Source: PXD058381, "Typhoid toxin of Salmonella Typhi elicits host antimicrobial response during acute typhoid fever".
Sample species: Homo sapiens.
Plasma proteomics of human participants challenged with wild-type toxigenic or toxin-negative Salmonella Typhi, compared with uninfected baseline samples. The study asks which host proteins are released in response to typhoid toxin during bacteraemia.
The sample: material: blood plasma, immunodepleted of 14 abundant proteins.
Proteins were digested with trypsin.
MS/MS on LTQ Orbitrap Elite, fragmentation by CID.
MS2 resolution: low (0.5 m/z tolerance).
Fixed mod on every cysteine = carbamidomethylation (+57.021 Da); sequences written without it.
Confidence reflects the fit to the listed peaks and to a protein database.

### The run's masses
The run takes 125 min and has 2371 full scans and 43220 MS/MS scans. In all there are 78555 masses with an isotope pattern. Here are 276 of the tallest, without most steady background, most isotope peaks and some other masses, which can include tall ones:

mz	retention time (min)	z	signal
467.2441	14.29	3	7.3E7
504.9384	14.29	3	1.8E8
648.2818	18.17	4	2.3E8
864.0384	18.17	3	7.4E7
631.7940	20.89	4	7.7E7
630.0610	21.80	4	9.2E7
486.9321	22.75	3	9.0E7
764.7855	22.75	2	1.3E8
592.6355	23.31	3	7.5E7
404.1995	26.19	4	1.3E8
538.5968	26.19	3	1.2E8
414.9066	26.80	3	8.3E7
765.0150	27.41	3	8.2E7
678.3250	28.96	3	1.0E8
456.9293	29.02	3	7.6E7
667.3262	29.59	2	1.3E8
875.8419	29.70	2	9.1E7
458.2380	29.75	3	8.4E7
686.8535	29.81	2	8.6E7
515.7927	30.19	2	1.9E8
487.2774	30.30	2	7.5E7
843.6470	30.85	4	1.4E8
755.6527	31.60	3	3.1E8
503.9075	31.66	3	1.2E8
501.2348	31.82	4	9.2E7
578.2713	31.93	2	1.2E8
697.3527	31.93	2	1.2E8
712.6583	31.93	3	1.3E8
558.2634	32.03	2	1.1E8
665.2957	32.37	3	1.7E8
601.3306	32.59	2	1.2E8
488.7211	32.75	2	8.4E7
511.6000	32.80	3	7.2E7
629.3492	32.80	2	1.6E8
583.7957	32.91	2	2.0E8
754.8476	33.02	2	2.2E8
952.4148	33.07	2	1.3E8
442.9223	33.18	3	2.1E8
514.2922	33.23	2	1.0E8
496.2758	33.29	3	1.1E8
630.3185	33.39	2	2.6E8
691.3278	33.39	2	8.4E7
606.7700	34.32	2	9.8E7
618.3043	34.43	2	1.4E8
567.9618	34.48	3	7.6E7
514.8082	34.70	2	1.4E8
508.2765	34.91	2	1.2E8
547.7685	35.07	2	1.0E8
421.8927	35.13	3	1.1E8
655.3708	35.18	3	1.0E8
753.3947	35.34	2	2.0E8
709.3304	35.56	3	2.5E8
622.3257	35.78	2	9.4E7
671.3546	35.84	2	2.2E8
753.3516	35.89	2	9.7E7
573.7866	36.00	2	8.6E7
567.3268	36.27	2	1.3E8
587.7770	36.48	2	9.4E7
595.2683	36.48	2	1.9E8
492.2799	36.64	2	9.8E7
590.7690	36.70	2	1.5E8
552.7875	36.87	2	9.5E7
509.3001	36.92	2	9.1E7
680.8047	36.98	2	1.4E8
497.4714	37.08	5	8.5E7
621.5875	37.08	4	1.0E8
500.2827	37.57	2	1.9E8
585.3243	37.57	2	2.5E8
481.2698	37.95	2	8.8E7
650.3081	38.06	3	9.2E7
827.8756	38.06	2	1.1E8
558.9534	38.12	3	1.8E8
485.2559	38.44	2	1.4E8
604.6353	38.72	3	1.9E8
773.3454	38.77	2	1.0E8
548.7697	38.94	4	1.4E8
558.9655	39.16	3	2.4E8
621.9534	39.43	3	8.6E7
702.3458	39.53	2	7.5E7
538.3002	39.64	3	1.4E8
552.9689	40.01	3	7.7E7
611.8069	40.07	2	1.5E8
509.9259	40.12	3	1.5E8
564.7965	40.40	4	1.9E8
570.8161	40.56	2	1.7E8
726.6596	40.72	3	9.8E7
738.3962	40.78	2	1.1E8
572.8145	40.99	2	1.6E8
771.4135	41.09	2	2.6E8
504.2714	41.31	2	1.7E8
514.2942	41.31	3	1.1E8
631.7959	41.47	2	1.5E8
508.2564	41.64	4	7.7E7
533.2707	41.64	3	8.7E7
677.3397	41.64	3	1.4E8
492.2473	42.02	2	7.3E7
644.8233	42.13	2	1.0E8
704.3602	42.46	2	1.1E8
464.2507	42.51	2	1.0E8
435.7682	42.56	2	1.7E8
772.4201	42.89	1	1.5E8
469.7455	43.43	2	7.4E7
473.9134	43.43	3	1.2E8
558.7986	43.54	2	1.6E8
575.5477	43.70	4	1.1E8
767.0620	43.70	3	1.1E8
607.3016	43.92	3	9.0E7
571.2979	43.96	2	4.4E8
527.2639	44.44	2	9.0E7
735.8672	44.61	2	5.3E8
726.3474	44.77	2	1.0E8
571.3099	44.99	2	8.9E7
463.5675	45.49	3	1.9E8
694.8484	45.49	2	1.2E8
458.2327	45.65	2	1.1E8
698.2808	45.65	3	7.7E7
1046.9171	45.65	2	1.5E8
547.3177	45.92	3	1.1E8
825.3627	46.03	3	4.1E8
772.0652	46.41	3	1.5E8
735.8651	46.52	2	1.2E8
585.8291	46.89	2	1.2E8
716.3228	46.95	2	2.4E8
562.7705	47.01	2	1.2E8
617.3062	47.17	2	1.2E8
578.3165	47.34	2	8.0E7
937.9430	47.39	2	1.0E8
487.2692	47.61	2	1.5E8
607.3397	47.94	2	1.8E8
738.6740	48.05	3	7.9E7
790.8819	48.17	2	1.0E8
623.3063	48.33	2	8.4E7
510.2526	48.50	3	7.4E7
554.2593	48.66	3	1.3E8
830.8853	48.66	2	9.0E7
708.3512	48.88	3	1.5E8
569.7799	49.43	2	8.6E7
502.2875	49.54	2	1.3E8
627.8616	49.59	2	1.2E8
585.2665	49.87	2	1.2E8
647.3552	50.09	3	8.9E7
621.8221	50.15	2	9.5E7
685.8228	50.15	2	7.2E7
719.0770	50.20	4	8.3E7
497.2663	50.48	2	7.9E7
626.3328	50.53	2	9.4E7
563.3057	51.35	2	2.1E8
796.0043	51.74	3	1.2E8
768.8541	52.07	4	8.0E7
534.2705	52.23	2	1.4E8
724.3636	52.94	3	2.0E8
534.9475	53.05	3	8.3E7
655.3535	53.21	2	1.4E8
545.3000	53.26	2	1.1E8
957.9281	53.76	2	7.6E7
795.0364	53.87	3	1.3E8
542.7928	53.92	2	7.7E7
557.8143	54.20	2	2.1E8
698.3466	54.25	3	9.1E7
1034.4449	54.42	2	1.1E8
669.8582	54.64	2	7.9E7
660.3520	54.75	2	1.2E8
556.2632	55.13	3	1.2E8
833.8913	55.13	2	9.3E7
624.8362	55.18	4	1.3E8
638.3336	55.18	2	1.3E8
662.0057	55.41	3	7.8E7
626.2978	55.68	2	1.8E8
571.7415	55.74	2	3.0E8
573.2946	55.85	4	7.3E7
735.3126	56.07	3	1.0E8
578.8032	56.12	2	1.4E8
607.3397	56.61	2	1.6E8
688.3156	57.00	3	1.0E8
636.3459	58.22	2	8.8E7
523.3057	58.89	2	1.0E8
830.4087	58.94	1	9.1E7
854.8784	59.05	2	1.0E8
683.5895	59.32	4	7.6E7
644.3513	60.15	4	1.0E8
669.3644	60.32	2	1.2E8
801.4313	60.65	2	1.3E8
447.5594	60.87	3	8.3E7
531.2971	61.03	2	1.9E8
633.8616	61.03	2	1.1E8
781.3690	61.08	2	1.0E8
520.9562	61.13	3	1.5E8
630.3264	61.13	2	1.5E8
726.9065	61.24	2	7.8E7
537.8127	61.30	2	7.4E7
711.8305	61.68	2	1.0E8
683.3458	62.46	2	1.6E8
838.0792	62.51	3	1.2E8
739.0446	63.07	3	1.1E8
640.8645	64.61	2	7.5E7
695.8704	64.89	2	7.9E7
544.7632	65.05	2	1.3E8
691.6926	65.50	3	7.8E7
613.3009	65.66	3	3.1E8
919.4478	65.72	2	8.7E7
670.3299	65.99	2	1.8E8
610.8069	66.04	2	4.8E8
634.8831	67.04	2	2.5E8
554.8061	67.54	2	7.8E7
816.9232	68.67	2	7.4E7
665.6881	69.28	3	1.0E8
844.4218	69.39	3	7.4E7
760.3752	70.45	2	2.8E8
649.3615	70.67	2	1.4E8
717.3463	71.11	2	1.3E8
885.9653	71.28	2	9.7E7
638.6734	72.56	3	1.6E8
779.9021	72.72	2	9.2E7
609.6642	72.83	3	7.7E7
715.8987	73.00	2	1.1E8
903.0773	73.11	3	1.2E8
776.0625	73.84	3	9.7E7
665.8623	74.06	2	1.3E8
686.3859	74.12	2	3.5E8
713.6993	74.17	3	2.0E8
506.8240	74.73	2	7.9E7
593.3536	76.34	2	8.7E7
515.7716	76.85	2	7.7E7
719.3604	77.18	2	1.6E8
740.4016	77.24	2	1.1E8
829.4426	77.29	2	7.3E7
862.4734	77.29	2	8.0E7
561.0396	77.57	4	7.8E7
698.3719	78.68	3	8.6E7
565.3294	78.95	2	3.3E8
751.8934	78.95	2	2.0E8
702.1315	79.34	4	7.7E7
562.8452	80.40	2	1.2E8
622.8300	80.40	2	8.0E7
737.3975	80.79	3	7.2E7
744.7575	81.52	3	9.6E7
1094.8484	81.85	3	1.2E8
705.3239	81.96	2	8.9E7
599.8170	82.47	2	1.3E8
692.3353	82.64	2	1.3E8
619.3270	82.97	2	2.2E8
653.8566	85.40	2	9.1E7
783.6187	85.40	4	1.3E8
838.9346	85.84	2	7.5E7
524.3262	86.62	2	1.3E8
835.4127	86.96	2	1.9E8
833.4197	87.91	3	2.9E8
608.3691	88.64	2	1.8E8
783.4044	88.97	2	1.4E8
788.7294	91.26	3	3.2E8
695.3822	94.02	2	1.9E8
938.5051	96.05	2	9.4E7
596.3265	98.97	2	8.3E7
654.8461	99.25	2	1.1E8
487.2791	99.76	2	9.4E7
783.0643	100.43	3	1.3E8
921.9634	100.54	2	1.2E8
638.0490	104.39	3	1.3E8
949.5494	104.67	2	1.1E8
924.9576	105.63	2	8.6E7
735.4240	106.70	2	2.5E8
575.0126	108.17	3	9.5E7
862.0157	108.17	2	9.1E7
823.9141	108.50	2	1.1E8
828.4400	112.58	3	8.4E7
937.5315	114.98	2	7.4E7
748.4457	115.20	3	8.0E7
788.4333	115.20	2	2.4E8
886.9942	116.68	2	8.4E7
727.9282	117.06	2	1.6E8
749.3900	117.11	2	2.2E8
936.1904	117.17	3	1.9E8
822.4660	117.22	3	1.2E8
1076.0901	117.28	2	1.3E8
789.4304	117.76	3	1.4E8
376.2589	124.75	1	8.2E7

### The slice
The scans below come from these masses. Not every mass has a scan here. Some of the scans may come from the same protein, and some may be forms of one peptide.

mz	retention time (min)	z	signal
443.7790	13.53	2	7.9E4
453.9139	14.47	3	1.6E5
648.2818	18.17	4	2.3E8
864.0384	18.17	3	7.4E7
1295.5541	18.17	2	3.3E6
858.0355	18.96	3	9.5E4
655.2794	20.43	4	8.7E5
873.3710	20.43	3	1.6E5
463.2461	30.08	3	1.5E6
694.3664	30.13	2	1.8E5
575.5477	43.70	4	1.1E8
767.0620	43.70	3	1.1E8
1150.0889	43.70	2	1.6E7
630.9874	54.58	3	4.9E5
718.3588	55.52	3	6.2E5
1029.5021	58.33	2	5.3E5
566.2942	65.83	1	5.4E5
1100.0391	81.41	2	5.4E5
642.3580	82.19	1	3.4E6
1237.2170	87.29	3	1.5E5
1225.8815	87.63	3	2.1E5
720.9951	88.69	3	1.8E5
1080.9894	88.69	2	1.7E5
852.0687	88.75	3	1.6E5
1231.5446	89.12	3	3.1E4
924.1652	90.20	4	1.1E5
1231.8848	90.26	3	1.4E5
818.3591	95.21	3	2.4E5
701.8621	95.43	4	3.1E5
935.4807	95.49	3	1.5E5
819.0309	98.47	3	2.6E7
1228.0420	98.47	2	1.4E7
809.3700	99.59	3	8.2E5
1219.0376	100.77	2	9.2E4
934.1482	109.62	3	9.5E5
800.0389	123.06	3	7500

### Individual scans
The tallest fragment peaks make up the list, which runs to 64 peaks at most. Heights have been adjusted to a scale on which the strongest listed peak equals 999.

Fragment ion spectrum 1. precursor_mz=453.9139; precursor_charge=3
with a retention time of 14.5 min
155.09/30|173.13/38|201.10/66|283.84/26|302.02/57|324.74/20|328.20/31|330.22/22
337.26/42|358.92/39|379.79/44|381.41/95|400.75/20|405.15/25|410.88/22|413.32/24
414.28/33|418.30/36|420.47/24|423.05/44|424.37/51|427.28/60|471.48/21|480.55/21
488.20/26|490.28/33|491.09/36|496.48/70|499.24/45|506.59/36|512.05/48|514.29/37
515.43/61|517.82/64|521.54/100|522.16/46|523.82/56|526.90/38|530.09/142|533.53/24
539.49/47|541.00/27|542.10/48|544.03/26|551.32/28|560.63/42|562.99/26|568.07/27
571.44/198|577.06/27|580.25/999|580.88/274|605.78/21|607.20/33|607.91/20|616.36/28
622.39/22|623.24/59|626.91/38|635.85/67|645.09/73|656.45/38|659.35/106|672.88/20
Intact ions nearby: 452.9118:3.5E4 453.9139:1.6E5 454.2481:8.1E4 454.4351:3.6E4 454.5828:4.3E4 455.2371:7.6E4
Best match: AETGDKVYVHLK
Est. probability: 99%
Protein: Ceruloplasmin (CP, P00450)
Peak assignments:
659.35  y5
530.09  y9 2+
580.25  y10 2+
201.10  b2
571.44  y10-H2O 2+
381.41  y10-H2O 3+

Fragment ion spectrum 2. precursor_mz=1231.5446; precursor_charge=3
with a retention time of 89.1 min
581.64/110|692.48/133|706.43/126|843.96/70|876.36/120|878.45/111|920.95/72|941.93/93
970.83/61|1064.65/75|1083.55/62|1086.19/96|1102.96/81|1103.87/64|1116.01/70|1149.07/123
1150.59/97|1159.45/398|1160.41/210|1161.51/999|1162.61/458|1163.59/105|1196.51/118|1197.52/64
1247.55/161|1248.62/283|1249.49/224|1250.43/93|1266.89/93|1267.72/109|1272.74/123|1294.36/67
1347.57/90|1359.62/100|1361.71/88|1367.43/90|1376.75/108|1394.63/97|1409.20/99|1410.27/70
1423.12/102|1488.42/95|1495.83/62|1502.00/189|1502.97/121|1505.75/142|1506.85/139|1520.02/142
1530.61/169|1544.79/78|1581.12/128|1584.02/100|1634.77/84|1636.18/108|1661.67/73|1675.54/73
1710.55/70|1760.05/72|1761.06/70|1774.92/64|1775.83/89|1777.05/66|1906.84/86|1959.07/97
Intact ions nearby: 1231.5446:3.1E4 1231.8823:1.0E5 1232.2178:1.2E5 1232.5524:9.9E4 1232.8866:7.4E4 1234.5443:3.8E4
Best match: none found

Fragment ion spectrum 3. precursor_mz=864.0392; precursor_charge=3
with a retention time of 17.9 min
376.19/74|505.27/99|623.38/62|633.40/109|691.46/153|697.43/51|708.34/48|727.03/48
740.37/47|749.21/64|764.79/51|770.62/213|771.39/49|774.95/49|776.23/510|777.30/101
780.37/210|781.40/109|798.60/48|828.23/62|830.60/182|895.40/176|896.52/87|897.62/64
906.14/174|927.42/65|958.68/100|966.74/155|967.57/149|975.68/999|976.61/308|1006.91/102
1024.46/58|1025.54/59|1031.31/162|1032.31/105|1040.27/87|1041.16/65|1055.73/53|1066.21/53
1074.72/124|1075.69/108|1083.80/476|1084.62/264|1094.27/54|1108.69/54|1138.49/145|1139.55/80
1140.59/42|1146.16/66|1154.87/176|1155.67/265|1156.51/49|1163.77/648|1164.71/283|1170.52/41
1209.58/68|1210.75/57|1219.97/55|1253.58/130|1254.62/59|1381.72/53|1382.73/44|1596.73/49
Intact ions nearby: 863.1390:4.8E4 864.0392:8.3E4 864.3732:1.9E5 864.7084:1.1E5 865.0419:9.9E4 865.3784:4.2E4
Best match: TYCSEPEKVDKDNEDFQESNR
Est. probability: 99%
Protein: Ceruloplasmin (CP, P00450)
Peak assignments:
376.19  y3
505.27  y4
633.40  y5
780.37  y6
895.40  y7
1024.46  y8
1138.49  y9
1253.58  y10
1381.72  y11
691.46  y11 2+
798.60  y13 2+
927.42  y15 2+
975.68  y16 2+
1040.27  y17 2+
1083.80  y18 2+
1163.77  y19 2+
776.23  y19 3+
830.60  y20 3+
1209.58  b10
727.03  b12 2+
906.14  b15 2+
1074.72  y18-H2O 2+
774.95  b13-H2O 2+
781.40  y6 iso1
896.52  y7 iso1
1139.55  y9 iso1
1210.75  b10 iso1
1254.62  y10 iso1
1382.73  y11 iso1

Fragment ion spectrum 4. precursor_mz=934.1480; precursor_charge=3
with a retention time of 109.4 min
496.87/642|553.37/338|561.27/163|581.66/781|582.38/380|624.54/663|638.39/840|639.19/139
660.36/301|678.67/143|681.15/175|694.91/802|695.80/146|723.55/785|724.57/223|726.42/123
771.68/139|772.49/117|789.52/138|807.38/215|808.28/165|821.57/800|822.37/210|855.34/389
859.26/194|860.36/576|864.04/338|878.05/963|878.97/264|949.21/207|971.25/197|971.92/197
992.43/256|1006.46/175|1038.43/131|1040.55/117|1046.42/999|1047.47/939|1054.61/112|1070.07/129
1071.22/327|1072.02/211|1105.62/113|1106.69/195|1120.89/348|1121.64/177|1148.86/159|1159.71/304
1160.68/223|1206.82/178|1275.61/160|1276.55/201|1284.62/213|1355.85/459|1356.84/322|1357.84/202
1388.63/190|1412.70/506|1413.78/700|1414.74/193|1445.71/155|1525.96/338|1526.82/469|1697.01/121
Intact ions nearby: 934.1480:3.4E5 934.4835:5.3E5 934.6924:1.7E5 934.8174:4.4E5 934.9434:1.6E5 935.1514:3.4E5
Best match: (fo)-ERGPEEEHLGILGPVIWAEVGDTIR
Est. probability: 65%
Protein: Ceruloplasmin (CP, P00450), if the peptide is right
Peak assignments:
561.27  y5
660.36  y6
789.52  y7
860.36  y8
1046.42  y9
1159.71  y10
1355.85  y12
678.67  y12 2+
1412.70  y13
1525.96  y14
1038.43  y19 2+
726.42  b6
855.34  b7
992.43  b8
496.87  b8 2+
1105.62  b9
553.37  b9 2+
581.66  b10 2+
1275.61  b11
638.39  b11 2+
1388.63  b12
694.91  b12 2+
1445.71  b13
723.55  b13 2+
821.57  b15 2+
878.05  b16 2+
971.25  b17 2+
1006.46  b18 2+
1071.22  b19 2+
1120.89  b20 2+
1206.82  b22 2+ or y22-H2O 2+
1160.68  y10 iso1
1356.84  y12 iso1

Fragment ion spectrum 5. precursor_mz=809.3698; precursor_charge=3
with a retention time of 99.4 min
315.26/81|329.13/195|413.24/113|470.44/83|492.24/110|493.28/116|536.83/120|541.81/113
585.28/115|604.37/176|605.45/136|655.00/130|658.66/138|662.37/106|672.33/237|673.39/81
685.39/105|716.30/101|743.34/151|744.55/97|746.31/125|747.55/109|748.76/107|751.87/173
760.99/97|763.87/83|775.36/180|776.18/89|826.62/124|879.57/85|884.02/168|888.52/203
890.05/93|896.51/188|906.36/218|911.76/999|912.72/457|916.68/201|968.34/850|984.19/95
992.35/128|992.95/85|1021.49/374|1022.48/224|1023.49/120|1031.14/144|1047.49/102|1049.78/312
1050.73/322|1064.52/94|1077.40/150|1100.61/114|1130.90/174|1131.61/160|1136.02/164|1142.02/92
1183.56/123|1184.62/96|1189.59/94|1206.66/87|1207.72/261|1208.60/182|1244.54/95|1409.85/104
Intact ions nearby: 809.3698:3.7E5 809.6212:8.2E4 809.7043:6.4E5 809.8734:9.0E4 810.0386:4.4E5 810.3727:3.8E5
Best match: (fo)-HYYIGIIETTWDYASDHGEK
Est. probability: 85%
Protein: Ceruloplasmin (CP, P00450)
Peak assignments:
585.28  y5
672.33  y6
743.34  y7
906.36  y8
1021.49  y9
604.37  y10 2+
655.00  y11 2+
826.62  y14 2+
911.76  y16 2+
968.34  y17 2+
1049.78  y18 2+
329.13  b2
492.24  b3
662.37  b5
775.36  b6
888.52  b7
1047.49  b17 2+
1100.61  b9-H2O
751.87  b12-H2O 2+
673.39  y6 iso1
776.18  b6 iso1
1022.48  y9 iso1

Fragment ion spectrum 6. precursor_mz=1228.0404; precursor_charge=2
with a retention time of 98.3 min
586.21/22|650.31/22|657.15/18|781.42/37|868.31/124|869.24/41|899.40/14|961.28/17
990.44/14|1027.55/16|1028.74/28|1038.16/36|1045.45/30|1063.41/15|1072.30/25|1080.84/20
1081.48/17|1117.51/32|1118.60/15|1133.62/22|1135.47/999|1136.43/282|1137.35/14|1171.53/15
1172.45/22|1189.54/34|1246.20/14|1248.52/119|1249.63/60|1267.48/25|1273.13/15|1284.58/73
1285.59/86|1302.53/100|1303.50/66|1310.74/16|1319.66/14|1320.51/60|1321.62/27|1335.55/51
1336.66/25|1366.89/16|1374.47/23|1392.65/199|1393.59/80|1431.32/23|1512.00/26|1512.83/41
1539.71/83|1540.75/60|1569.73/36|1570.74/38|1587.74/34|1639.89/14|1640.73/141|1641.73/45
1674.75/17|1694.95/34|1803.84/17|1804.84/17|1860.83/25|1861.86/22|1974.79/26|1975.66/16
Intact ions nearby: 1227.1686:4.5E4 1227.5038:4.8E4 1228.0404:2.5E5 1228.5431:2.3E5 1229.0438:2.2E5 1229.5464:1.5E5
Best match: MYSVNGYTFGSLPGLSMCAEDR
Est. probability: 99%
Protein: Ceruloplasmin (CP, P00450)
Peak assignments:
650.31  y5
781.42  y6
868.31  y7
1135.47  y10
1248.52  y11
1335.55  y12
1392.65  y13
1539.71  y14
1640.73  y15
1860.83  y17
1974.79  y18
1063.41  b9
1320.51  b12
1587.74  b15
1674.75  b16
1117.51  y10-H2O
899.40  b8-NH3
1045.45  b9-H2O
1189.54  b11-H2O
1302.53  b12-H2O
1569.73  b15-H2O
1570.74  b15-NH3
869.24  y7 iso1
1118.60  y10-H2O iso1
1136.43  y10 iso1
1249.63  y11 iso1
1321.62  b12 iso1
1336.66  y12 iso1
1393.59  y13 iso1
1540.75  y14 iso1
1641.73  y15 iso1
1861.86  y17 iso1
1975.66  y18 iso1

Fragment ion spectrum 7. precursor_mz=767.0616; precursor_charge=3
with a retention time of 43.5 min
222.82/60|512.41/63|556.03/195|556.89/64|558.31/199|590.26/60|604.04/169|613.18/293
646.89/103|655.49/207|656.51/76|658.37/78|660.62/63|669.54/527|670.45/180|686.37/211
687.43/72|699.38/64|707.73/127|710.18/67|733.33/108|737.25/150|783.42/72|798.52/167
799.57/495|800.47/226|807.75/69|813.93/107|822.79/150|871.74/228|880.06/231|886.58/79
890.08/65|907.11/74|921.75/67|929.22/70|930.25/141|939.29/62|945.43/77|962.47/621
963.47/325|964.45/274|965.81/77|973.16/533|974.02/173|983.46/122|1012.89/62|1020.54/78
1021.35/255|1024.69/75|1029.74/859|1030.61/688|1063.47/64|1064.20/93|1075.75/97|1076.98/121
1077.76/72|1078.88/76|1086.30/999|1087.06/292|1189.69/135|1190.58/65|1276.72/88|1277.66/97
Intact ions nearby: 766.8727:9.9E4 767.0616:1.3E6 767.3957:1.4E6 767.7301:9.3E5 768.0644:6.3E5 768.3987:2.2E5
Best match: KLISVDTEHSNIYLQNGPDR
Est. probability: 99%
Protein: Ceruloplasmin (CP, P00450)
Peak assignments:
222.82  y4 2+
558.31  y5
686.37  y6
799.57  y7
962.47  y8
1075.75  y9
1189.69  y10
1276.72  y11
707.73  y12 2+
822.79  y14 2+
880.06  y15 2+
973.16  y17 2+
1029.74  y18 2+
1086.30  y19 2+
886.58  b8
512.41  b9 2+
556.03  b10 2+
613.18  b11 2+
669.54  b12 2+
807.75  b14 2+
871.74  b15 2+
945.43  y8-NH3
1020.54  y18-H2O 2+
604.04  b11-H2O 2+
660.62  b12-H2O 2+
798.52  b14-H2O 2+
687.43  y6 iso1
800.47  y7 iso1
963.47  y8 iso1
1190.58  y10 iso1

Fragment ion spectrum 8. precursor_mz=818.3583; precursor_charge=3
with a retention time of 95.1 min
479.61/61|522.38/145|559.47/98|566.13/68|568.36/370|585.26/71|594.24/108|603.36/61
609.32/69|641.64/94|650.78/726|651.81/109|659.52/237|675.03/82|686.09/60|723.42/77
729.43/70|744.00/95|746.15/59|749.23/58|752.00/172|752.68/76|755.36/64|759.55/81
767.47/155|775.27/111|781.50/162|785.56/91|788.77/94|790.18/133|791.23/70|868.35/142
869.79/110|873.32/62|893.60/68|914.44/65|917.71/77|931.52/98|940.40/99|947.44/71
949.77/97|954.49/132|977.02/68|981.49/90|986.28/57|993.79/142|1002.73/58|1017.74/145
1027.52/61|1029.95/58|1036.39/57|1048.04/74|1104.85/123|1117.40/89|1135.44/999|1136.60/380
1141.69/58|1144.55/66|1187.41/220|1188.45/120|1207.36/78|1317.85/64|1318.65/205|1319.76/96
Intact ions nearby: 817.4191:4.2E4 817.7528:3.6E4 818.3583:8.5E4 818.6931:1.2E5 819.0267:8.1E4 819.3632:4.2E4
Best match: M(ox)YSVNGYT(-h2o)FGSLPGLSMCAEDR
Est. probability: 25%
Runners-up: M(ox)YSVNGYTFGS(-h2o)LPGLSMCAEDR 10%; M(ox)YS(-h2o)VNGYTFGSLPGLSMCAEDR 5%
Too few site-determining ions to place the modification firmly.
Protein: Ceruloplasmin (CP, P00450), if the peptide is right
Peak assignments (top candidate):
781.50  y6
868.35  y7
981.49  y8
1135.44  y10
568.36  y10 2+
914.44  b8
603.36  b11 2+
1318.65  b12
650.78  b12-H2O 2+
594.24  b5-NH3 or b11-H2O 2+
1136.60  y10 iso1
1319.76  b12 iso1

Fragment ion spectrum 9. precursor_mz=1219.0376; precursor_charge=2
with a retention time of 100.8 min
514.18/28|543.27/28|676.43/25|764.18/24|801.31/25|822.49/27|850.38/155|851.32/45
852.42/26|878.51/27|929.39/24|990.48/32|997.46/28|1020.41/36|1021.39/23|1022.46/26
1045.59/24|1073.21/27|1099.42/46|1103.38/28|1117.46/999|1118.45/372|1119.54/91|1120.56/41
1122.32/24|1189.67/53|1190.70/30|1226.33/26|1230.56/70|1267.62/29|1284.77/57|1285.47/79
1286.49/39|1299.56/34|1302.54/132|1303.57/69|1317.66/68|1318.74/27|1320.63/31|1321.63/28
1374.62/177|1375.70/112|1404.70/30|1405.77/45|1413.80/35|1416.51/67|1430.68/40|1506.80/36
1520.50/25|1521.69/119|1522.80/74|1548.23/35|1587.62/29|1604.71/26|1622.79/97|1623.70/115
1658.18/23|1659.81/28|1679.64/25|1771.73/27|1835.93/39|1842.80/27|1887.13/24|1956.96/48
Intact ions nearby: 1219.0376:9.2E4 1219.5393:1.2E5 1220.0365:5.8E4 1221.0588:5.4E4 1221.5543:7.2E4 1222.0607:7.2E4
Best match: MYSVNGYTFGSLPGLSMCAED(-h2o)R
Est. probability: 20%
Runners-up: MYSVNGYTFGSLPGLS(-h2o)MCAEDR 10%; MYSVNGYTFGSLPGLSMCAE(-h2o)DR 5%
Too few site-determining ions to place the modification firmly.
Protein: Ceruloplasmin (CP, P00450), if the peptide is right
Peak assignments (top candidate):
850.38  y7
1020.41  y9
1117.46  y10
1230.56  y11
1317.66  y12
1374.62  y13
1521.69  y14
1622.79  y15
1842.80  y17
1956.96  y18
1120.56  b10
1320.63  b12
1099.42  y10-H2O
1299.56  y12-H2O
1604.71  y15-H2O
1045.59  b9-H2O
1189.67  b11-H2O
1302.54  b12-H2O
851.32  y7 iso1
1021.39  y9 iso1
1118.45  y10 iso1
1190.70  b11-H2O iso1
1318.74  y12 iso1
1321.63  b12 iso1
1375.70  y13 iso1
1522.80  y14 iso1
1623.70  y15 iso1

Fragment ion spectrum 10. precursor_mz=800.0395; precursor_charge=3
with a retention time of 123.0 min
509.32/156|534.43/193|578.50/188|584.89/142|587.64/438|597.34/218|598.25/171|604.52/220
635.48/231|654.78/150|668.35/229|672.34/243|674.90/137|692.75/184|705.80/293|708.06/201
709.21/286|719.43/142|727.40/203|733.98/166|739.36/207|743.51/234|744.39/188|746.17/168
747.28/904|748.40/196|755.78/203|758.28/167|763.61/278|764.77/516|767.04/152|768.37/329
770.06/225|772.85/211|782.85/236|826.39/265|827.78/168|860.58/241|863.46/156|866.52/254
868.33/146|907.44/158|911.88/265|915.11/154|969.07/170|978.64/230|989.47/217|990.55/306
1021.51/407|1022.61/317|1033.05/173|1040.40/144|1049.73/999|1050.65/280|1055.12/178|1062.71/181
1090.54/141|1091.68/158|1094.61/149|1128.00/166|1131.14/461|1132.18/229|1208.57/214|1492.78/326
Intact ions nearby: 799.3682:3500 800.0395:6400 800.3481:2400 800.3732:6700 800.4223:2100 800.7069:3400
Relative to scan 5, this peptide measures about 27.99 Da lighter. The peaks in common include that scan's y6, y7, y9, y10 2+, y11 2+, y14 2+ and y18 2+. Moved by the same mass: scan 5's b7 to 860.58.
Best match: HYYIGIIETTWDYASDHGEK
Est. probability: 99%
Protein: Ceruloplasmin (CP, P00450)
Peak assignments:
672.34  y6
743.51  y7
1021.51  y9
604.52  y10 2+
654.78  y11 2+
770.06  y13 2+
826.39  y14 2+
1049.73  y18 2+
1131.14  y19 2+
860.58  b7
1090.54  b9
1492.78  b12
747.28  b12 2+
907.44  b15 2+
587.64  b10-H2O 2+
719.43  a6
1022.61  y9 iso1

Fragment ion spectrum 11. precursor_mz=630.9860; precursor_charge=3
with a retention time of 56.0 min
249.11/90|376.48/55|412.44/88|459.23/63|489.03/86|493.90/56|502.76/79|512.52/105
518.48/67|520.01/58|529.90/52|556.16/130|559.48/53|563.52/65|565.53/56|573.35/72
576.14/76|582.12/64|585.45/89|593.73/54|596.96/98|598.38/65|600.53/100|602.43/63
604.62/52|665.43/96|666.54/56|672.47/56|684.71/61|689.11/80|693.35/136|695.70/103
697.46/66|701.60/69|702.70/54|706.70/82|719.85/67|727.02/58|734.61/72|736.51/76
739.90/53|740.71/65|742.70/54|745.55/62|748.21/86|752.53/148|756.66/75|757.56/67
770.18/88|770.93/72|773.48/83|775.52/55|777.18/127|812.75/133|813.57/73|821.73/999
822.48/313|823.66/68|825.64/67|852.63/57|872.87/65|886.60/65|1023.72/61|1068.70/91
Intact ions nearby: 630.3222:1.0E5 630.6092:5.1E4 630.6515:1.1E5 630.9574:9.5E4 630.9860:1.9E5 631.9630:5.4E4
Best match: TM(ox)EQFTIHLTVNPQSK selected as M+1
Est. probability: 85%
Protein: Inter-alpha-trypsin inhibitor heavy chain H1 (ITIH1, P19827)
Peak assignments:
459.23  y4
573.35  y5
672.47  y6
773.48  y7
1023.72  y9
512.52  y9 2+
693.35  y12 2+
821.73  y14 2+
249.11  b2
502.76  b8 2+
559.48  b9 2+
556.16  y5-NH3
489.03  b4-NH3

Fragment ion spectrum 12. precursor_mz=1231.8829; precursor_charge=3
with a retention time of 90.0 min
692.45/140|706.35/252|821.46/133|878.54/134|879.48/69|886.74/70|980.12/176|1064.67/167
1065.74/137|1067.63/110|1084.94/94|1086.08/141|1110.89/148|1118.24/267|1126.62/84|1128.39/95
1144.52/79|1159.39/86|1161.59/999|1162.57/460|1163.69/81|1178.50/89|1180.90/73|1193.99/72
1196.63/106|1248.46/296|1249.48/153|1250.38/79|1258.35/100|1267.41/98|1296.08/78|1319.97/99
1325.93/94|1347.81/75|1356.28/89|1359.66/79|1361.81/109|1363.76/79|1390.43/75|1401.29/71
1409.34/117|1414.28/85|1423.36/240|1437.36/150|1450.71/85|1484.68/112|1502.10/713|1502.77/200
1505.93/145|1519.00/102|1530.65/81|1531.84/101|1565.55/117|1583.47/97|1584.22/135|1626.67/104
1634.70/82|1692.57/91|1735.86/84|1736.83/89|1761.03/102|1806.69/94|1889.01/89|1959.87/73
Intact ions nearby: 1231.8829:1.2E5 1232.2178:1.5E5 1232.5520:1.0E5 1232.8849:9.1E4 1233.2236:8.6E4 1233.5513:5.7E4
Best match: ADDKVYPGEQYTYMLLATEEQSPGEGDGNCVTR
Est. probability: 99%
Protein: Ceruloplasmin (CP, P00450)
Peak assignments:
706.35  y6
821.46  y7
878.54  y8
1064.67  y10
1161.59  y11
1248.46  y12
1505.93  y14
1634.70  y15
1735.86  y16
1806.69  y17
1296.08  y23 2+
1502.10  y27 2+
1583.47  y28 2+
692.45  b6
1530.65  b13
980.12  b17 2+
1267.41  b22 2+
1437.36  b26 2+
1144.52  y11-NH3
1359.66  y13-NH3
1086.08  b19-H2O 2+
1258.35  b22-H2O 2+
1502.77  a13
879.48  y8 iso1
1065.74  y10 iso1
1162.57  y11 iso1
1249.48  y12 iso1
1736.83  y16 iso1

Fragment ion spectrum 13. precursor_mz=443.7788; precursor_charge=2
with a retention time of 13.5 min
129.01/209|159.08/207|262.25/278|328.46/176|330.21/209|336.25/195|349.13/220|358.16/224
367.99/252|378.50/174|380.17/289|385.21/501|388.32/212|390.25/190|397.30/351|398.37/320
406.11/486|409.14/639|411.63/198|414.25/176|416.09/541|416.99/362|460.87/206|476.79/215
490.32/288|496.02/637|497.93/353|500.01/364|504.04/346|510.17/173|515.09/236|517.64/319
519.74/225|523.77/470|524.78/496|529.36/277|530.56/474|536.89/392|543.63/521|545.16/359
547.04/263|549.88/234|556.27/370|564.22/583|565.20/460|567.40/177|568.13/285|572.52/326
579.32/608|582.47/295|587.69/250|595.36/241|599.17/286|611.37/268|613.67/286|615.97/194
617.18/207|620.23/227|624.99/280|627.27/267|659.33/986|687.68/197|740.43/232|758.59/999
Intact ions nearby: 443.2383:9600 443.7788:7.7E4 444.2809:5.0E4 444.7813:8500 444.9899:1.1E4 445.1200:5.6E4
Best match: KVYVHLK
Est. probability: 99%
Protein: Ceruloplasmin (CP, P00450)
Peak assignments:
397.30  y3
496.02  y4
659.33  y5
330.21  y5 2+
758.59  y6
490.32  b4
627.27  b5
740.43  b6
129.01  y1-H2O

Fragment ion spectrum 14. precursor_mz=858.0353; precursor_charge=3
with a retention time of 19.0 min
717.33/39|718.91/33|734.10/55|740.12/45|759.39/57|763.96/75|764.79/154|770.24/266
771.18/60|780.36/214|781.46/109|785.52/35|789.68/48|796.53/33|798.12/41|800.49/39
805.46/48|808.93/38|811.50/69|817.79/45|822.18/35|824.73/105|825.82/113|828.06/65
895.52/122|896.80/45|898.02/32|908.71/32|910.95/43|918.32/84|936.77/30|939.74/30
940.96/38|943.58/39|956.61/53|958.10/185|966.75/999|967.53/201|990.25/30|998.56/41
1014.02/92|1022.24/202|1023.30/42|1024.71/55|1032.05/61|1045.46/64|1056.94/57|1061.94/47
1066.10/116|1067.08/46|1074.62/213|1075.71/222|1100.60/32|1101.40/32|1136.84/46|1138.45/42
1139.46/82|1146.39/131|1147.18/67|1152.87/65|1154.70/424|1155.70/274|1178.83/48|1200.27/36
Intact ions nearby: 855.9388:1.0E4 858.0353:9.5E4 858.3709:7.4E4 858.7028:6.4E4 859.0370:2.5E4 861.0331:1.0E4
Best match: TYCSEPEKVDKD(-h2o)NEDFQESNR
Est. probability: 40%
Runners-up: TYCSEPEKVD(-h2o)KDNEDFQESNR 35%; TYCSEPE(-h2o)KVDKDNEDFQESNR 10%
Too few site-determining ions to place the modification firmly.
Protein: Ceruloplasmin (CP, P00450)
Peak assignments (top candidate):
780.36  y6
895.52  y7
1138.45  y9
918.32  y15 2+
966.75  y16 2+
1074.62  y18 2+
1154.70  y19 2+
770.24  y19 3+
824.73  y20 3+
781.46  y6 iso1

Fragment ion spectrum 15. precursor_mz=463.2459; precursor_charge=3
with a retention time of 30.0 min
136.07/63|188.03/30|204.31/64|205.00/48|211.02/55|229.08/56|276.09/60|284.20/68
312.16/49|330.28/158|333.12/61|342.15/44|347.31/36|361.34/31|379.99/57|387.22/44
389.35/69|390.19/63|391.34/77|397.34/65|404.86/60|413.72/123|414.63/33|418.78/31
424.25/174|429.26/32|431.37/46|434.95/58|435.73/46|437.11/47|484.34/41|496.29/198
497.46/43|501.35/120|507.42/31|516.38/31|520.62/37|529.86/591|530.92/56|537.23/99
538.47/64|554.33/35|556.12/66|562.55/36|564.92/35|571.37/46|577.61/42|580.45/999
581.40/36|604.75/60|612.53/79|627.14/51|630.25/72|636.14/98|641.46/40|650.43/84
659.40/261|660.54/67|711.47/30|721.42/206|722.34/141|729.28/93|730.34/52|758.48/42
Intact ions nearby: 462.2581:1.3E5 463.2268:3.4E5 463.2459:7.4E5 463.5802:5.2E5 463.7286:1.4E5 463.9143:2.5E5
Relative to scan 1, this peptide measures about 28.00 Da heavier. Shared peaks include scan 1's y5, y9 2+ and y10 2+. Shifted by that mass: that scan's b2 to 229.08.
Best match: (fo)-AETGDKVYVHLK
Est. probability: 85%
Protein: Ceruloplasmin (CP, P00450)
Peak assignments:
397.34  y3
496.29  y4
659.40  y5
758.48  y6
501.35  y8 2+
529.86  y9 2+
580.45  y10 2+
229.08  b2
630.25  b6
729.28  b7
211.02  b2-H2O
312.16  b3-H2O
330.28  y5 2+ or b3
136.07  immonium Y
497.46  y4 iso1
660.54  y5 iso1
730.34  b7 iso1

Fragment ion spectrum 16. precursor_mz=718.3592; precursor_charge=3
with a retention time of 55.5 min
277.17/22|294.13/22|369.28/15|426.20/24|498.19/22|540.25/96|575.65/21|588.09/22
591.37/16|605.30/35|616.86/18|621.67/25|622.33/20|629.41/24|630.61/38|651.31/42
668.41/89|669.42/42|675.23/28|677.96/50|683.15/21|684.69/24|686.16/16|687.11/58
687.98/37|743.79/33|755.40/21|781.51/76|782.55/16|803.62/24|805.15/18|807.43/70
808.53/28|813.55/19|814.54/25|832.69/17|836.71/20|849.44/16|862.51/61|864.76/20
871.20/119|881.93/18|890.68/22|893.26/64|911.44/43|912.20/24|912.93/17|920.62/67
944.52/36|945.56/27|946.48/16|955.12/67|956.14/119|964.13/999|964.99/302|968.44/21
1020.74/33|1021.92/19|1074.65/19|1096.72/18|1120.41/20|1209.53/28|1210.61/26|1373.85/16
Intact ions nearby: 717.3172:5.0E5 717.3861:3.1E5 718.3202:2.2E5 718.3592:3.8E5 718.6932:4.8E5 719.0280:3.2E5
Best match: LISVDTEHSNIYLQNGPD(-h2o)R
Est. probability: 85%
Protein: Ceruloplasmin (CP, P00450)
Peak assignments:
426.20  y4
540.25  y5
668.41  y6
781.51  y7
944.52  y8
871.20  y15 2+
920.62  y16 2+
964.13  y17 2+
1020.74  y18 2+
629.41  b6
1209.53  b11
605.30  b11 2+
687.11  b12 2+
807.43  b14 2+
864.76  b15 2+
893.26  b16 2+
651.31  y6-NH3
669.42  y6 iso1
782.55  y7 iso1
945.56  y8 iso1
1210.61  b11 iso1

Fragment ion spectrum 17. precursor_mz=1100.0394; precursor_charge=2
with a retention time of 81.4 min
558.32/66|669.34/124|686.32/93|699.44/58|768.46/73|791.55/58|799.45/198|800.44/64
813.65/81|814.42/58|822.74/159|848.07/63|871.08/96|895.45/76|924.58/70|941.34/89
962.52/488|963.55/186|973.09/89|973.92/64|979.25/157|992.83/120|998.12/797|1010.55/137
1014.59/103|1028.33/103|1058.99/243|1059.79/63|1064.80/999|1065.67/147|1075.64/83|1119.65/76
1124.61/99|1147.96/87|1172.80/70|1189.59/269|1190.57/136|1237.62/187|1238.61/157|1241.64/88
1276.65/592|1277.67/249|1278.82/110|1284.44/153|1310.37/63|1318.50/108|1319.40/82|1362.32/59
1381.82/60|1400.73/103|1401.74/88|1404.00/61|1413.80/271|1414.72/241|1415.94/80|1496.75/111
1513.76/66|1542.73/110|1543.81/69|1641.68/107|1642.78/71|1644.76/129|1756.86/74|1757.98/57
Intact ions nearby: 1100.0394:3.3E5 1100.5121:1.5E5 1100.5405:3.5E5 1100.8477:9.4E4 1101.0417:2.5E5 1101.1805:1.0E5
Compared with scan 7, this peptide measures about 100.10 Da lighter. Shared peaks include that scan's y6, y7, y8, y9, y10, y11, y14 2+ and y17 2+.
Best match: (fo)-LISVDTEHSNIYLQNGPDR
Est. probability: 80%
Protein: Ceruloplasmin (CP, P00450), if the peptide is right
Peak assignments:
558.32  y5
686.32  y6
799.45  y7
962.52  y8
1075.64  y9
1189.59  y10
1276.65  y11
1413.80  y12
1542.73  y13
822.74  y14 2+
973.09  y17 2+
1010.55  b9
1124.61  b10
1237.62  b11
1400.73  b12
1513.76  b13
669.34  y6-NH3
871.08  y15-H2O 2+
768.46  b7-H2O
1496.75  b13-NH3
895.45  a8
800.44  y7 iso1
963.55  y8 iso1
1190.57  y10 iso1
1238.61  b11 iso1
1277.67  y11 iso1
1401.74  b12 iso1
1414.72  y12 iso1
1543.81  y13 iso1

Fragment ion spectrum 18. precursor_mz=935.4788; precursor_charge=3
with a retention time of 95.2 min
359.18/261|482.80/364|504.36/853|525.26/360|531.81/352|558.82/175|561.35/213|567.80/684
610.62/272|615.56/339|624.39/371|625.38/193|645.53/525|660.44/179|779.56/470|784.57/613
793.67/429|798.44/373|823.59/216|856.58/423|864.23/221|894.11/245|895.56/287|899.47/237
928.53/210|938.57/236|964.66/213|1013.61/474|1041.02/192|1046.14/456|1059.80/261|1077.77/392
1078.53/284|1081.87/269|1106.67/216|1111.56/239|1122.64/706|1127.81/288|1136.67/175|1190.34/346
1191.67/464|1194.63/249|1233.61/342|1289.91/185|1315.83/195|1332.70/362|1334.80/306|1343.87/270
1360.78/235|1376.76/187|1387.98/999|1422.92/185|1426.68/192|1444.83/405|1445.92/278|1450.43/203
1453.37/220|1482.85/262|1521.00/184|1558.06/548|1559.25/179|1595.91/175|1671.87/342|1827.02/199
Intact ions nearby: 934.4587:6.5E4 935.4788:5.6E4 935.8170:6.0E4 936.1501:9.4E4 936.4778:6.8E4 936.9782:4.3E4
Best match: ERGPEEEHLGILGPVIW(diox)AEVGDTIR
Est. probability: 85%
Protein: Ceruloplasmin (CP, P00450)
Peak assignments:
504.36  y4
561.35  y5
660.44  y6
1191.67  y10
1387.98  y12
1444.83  y13
1558.06  y14
779.56  y14 2+
482.80  b8 2+
1077.77  b9
567.80  b10 2+
624.39  b11 2+
1360.78  b12
864.23  b16 2+
1122.64  b20 2+
1315.83  b24 2+
1595.91  b15-H2O
1106.67  a10
1445.92  y13 iso1
1559.25  y14 iso1

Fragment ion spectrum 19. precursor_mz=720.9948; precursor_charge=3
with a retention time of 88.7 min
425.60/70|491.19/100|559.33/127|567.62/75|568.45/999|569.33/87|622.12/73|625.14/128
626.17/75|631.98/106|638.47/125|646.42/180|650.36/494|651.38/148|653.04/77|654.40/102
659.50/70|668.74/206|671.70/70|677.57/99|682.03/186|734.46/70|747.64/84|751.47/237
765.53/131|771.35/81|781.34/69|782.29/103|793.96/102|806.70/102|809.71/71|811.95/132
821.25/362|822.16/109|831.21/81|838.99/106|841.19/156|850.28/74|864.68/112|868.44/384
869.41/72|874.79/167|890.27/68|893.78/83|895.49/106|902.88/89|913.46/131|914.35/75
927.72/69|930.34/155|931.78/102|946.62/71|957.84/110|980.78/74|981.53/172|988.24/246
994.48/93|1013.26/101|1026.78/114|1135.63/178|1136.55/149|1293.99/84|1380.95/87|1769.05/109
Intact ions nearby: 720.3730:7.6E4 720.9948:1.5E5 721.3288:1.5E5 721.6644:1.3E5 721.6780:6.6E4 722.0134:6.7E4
Against scan 6, this peptide measures about 294.10 Da lighter. Recurring here: that scan's y5, y6, y7 and y10.
Best match: SVNGYTFGSLPGLSMCAEDR
Est. probability: 99%
Protein: Ceruloplasmin (CP, P00450)
Peak assignments:
650.36  y5
781.34  y6
868.44  y7
981.53  y8
1135.63  y10
568.45  y10 2+
625.14  y11 2+
668.74  y12 2+
821.25  y15 2+
902.88  y16 2+
988.24  y18 2+
913.46  b9
850.28  y7-H2O
559.33  y10-H2O 2+
659.50  y12-H2O 2+
811.95  y15-H2O 2+
751.47  b7-H2O
895.49  b9-H2O
638.47  b13-H2O 2+
682.03  b14-H2O 2+
747.64  b15-H2O 2+
927.72  b18-H2O 2+
651.38  y5 iso1
869.41  y7 iso1
914.35  b9 iso1
1136.55  y10 iso1

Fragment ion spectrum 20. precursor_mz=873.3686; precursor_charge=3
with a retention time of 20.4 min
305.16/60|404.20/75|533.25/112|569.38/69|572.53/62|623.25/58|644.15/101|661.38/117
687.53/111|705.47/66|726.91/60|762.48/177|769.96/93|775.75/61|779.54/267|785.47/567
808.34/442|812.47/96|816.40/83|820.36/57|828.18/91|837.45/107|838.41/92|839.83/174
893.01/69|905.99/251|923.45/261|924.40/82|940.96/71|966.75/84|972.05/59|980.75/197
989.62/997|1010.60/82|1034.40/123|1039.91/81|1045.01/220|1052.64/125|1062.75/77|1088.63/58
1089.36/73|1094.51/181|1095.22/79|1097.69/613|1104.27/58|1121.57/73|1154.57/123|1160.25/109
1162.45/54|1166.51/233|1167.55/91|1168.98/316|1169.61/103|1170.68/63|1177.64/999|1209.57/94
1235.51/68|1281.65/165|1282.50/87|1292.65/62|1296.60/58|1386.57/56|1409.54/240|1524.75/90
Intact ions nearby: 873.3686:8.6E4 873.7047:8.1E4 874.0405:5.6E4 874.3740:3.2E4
Relative to scan 3, this peptide measures about 27.99 Da heavier. The peaks in common include scan 3's b10, b12 2+ and b15 2+. Shifted by that mass: scan 3's y3 to 404.20, y4 to 533.25, y5 to 661.38, y6 to 808.34, y7 to 923.45.
Best match: TYCSEPEKVDKDNEDFQES(fo)NR
Est. probability: 85%
Protein: Ceruloplasmin (CP, P00450)
Peak assignments:
404.20  y3
533.25  y4
661.38  y5
808.34  y6
923.45  y7
1052.64  y8
1166.51  y9
1281.65  y10
1409.54  y11
705.47  y11 2+
1524.75  y12
812.47  y13 2+
940.96  y15 2+
989.62  y16 2+
1097.69  y18 2+
1177.64  y19 2+
785.47  y19 3+
1094.51  b9
1209.57  b10
726.91  b12 2+
905.99  b15 2+
1045.01  y17-H2O 2+
1088.63  y18-H2O 2+
623.25  b5-H2O
1034.40  y8-H2O or b17-H2O 2+
1168.98  y19-H2O 2+ or y19-NH3 2+
924.40  y7 iso1
1167.55  y9 iso1
1282.50  y10 iso1

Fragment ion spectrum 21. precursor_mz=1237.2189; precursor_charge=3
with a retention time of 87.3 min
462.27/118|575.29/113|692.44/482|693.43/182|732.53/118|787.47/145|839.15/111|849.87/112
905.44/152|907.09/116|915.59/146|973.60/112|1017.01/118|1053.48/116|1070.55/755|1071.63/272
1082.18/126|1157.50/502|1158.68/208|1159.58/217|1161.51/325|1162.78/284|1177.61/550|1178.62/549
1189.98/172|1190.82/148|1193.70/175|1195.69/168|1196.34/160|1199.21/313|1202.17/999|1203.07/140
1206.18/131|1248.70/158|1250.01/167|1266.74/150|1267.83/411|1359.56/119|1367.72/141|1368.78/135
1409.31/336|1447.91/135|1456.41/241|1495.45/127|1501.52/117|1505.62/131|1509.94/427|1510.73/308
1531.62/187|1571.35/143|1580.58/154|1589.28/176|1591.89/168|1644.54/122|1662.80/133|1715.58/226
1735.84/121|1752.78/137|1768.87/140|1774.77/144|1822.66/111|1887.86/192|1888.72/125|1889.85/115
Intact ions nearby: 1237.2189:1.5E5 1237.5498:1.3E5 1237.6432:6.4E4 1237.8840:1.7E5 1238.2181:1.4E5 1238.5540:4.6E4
Best match: ADDKVYPGEQYTYM(ox)LLATEEQSPGEGDGNCVTR
Est. probability: 20%
Runners-up: ADDKVYP(ox)GEQYTYMLLATEEQSPGEGDGNCVTR 10%
Too few site-determining ions to place the modification firmly.
Protein: Ceruloplasmin (CP, P00450), if the peptide is right
Peak assignments (top candidate):
1161.51  y11
1505.62  y14
1735.84  y16
1017.01  y19 2+
1509.94  y27 2+
692.44  b6
1367.72  b12
1531.62  b28 2+
1248.70  y12 or b11-H2O
693.43  b6 iso1
1368.78  b12 iso1

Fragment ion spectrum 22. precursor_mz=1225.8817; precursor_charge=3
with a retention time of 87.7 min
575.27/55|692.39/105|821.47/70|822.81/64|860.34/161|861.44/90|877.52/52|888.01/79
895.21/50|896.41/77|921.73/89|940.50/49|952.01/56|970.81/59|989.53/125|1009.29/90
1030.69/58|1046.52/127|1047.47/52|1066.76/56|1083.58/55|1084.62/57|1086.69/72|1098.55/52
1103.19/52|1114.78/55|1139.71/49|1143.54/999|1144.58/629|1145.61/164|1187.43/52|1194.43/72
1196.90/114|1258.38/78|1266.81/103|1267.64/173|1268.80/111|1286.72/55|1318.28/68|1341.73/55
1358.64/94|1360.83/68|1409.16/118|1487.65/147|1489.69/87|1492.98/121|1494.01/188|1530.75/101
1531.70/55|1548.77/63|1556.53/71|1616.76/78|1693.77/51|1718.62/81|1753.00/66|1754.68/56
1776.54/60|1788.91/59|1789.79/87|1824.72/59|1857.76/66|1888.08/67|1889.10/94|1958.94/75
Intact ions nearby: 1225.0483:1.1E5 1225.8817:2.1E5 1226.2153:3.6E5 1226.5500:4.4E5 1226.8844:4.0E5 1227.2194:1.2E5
Best match: ADDKVYPGEQYTYMLLATEEQSPGEGD(-h2o)GNCVTR
Est. probability: 20%
Runners-up: ADDKVYPGEQYTYMLLATEEQSPGEGDGNCVT(-h2o)R 15%
Too few site-determining ions to place the modification firmly.
Protein: Ceruloplasmin (CP, P00450), if the peptide is right
Peak assignments (top candidate):
860.34  y8
989.53  y9
1046.52  y10
1143.54  y11
1358.64  y13
1487.65  y14
1616.76  y15
1788.91  y17
895.21  y17 2+
1492.98  y27 2+
692.39  b6
1530.75  b13
888.01  b15 2+
1888.08  b16
1958.94  b17
1030.69  b18 2+
1266.81  b11 or b22 2+
861.44  y8 iso1
1047.47  y10 iso1
1144.58  y11 iso1
1531.70  b13 iso1
1889.10  b16 iso1

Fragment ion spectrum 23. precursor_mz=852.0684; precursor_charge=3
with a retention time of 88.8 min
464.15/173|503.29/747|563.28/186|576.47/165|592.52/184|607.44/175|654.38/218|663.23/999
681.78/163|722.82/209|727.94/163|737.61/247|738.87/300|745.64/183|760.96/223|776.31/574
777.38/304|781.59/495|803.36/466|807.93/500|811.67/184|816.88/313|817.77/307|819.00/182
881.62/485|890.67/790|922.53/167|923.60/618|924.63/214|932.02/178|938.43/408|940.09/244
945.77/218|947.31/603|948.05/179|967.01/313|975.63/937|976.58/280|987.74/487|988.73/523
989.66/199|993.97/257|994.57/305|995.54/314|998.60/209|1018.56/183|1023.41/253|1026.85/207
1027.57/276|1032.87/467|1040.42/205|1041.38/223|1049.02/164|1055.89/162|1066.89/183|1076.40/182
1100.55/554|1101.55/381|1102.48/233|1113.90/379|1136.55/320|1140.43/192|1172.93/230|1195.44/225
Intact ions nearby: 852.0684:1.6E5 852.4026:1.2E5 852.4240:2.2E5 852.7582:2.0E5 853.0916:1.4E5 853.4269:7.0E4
Best match: (fo)-HYYIGIIETTWDYASDHGEKK
Est. probability: 40%
Protein: Ceruloplasmin (CP, P00450), if the peptide is right
Peak assignments:
890.67  y15 2+
947.31  y16 2+
975.63  y17 2+
1113.90  y19 2+
1076.40  b18 2+
1140.43  b19 2+
464.15  a3
1195.44  y20 2+ or b20-H2O 2+

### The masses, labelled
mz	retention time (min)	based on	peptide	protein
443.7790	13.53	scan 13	KVYVHLK	CP
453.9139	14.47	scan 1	AETGDKVYVHLK	CP
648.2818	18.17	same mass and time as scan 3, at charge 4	TYCSEPEKVDKDNEDFQESNR	CP
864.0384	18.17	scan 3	TYCSEPEKVDKDNEDFQESNR	CP
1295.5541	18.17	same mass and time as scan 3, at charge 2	TYCSEPEKVDKDNEDFQESNR	CP
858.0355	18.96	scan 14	TYCSEPEKVDKD(-h2o)NEDFQESNR (site uncertain)	CP
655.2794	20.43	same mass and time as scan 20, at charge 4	TYCSEPEKVDKDNEDFQES(fo)NR	CP
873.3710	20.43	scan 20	TYCSEPEKVDKDNEDFQES(fo)NR	CP
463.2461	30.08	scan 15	(fo)-AETGDKVYVHLK	CP
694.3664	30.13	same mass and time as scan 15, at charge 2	(fo)-AETGDKVYVHLK	CP
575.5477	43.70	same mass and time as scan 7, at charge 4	KLISVDTEHSNIYLQNGPDR	CP
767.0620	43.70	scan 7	KLISVDTEHSNIYLQNGPDR	CP
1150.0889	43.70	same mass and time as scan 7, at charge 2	KLISVDTEHSNIYLQNGPDR	CP
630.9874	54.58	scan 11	TM(ox)EQFTIHLTVNPQSK selected as M+1	ITIH1
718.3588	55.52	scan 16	LISVDTEHSNIYLQNGPD(-h2o)R	CP
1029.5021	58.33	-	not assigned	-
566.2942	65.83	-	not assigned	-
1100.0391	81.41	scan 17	(fo)-LISVDTEHSNIYLQNGPDR (uncertain)	CP, if the peptide is right
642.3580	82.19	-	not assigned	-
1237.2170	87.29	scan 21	ADDKVYPGEQYTYM(ox)LLATEEQSPGEGDGNCVTR (only a guess)	CP, if the peptide is right
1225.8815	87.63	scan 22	ADDKVYPGEQYTYMLLATEEQSPGEGD(-h2o)GNCVTR (only a guess)	CP, if the peptide is right
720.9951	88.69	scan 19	SVNGYTFGSLPGLSMCAEDR	CP
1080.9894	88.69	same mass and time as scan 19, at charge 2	SVNGYTFGSLPGLSMCAEDR	CP
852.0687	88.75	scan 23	(fo)-HYYIGIIETTWDYASDHGEKK (only a guess)	CP, if the peptide is right
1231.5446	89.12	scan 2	not assigned	-
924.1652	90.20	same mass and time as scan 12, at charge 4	ADDKVYPGEQYTYMLLATEEQSPGEGDGNCVTR	CP
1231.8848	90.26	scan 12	ADDKVYPGEQYTYMLLATEEQSPGEGDGNCVTR	CP
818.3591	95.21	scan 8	M(ox)YSVNGYT(-h2o)FGSLPGLSMCAEDR (only a guess)	CP, if the peptide is right
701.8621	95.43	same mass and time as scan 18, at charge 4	ERGPEEEHLGILGPVIW(diox)AEVGDTIR	CP
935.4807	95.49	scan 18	ERGPEEEHLGILGPVIW(diox)AEVGDTIR	CP
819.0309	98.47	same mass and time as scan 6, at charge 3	MYSVNGYTFGSLPGLSMCAEDR	CP
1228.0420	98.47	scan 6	MYSVNGYTFGSLPGLSMCAEDR	CP
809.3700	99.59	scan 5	(fo)-HYYIGIIETTWDYASDHGEK	CP
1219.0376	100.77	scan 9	MYSVNGYTFGSLPGLSMCAED(-h2o)R (only a guess)	CP, if the peptide is right
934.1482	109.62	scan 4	(fo)-ERGPEEEHLGILGPVIWAEVGDTIR (uncertain)	CP, if the peptide is right
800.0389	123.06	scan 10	HYYIGIIETTWDYASDHGEK	CP

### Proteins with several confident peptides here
- Scans 1, 3, 5, 6, 7, 10, 12, 13, 14, 15, 16, 18, 19 and 20: 10 peptides of Ceruloplasmin (CP, P00450). These scans cover residues 23-62, 99-110, 145-177, 238-280 and 438-462 of its 1065 residues. Scans 4, 8, 9, 17, 21, 22 and 23 may belong here too.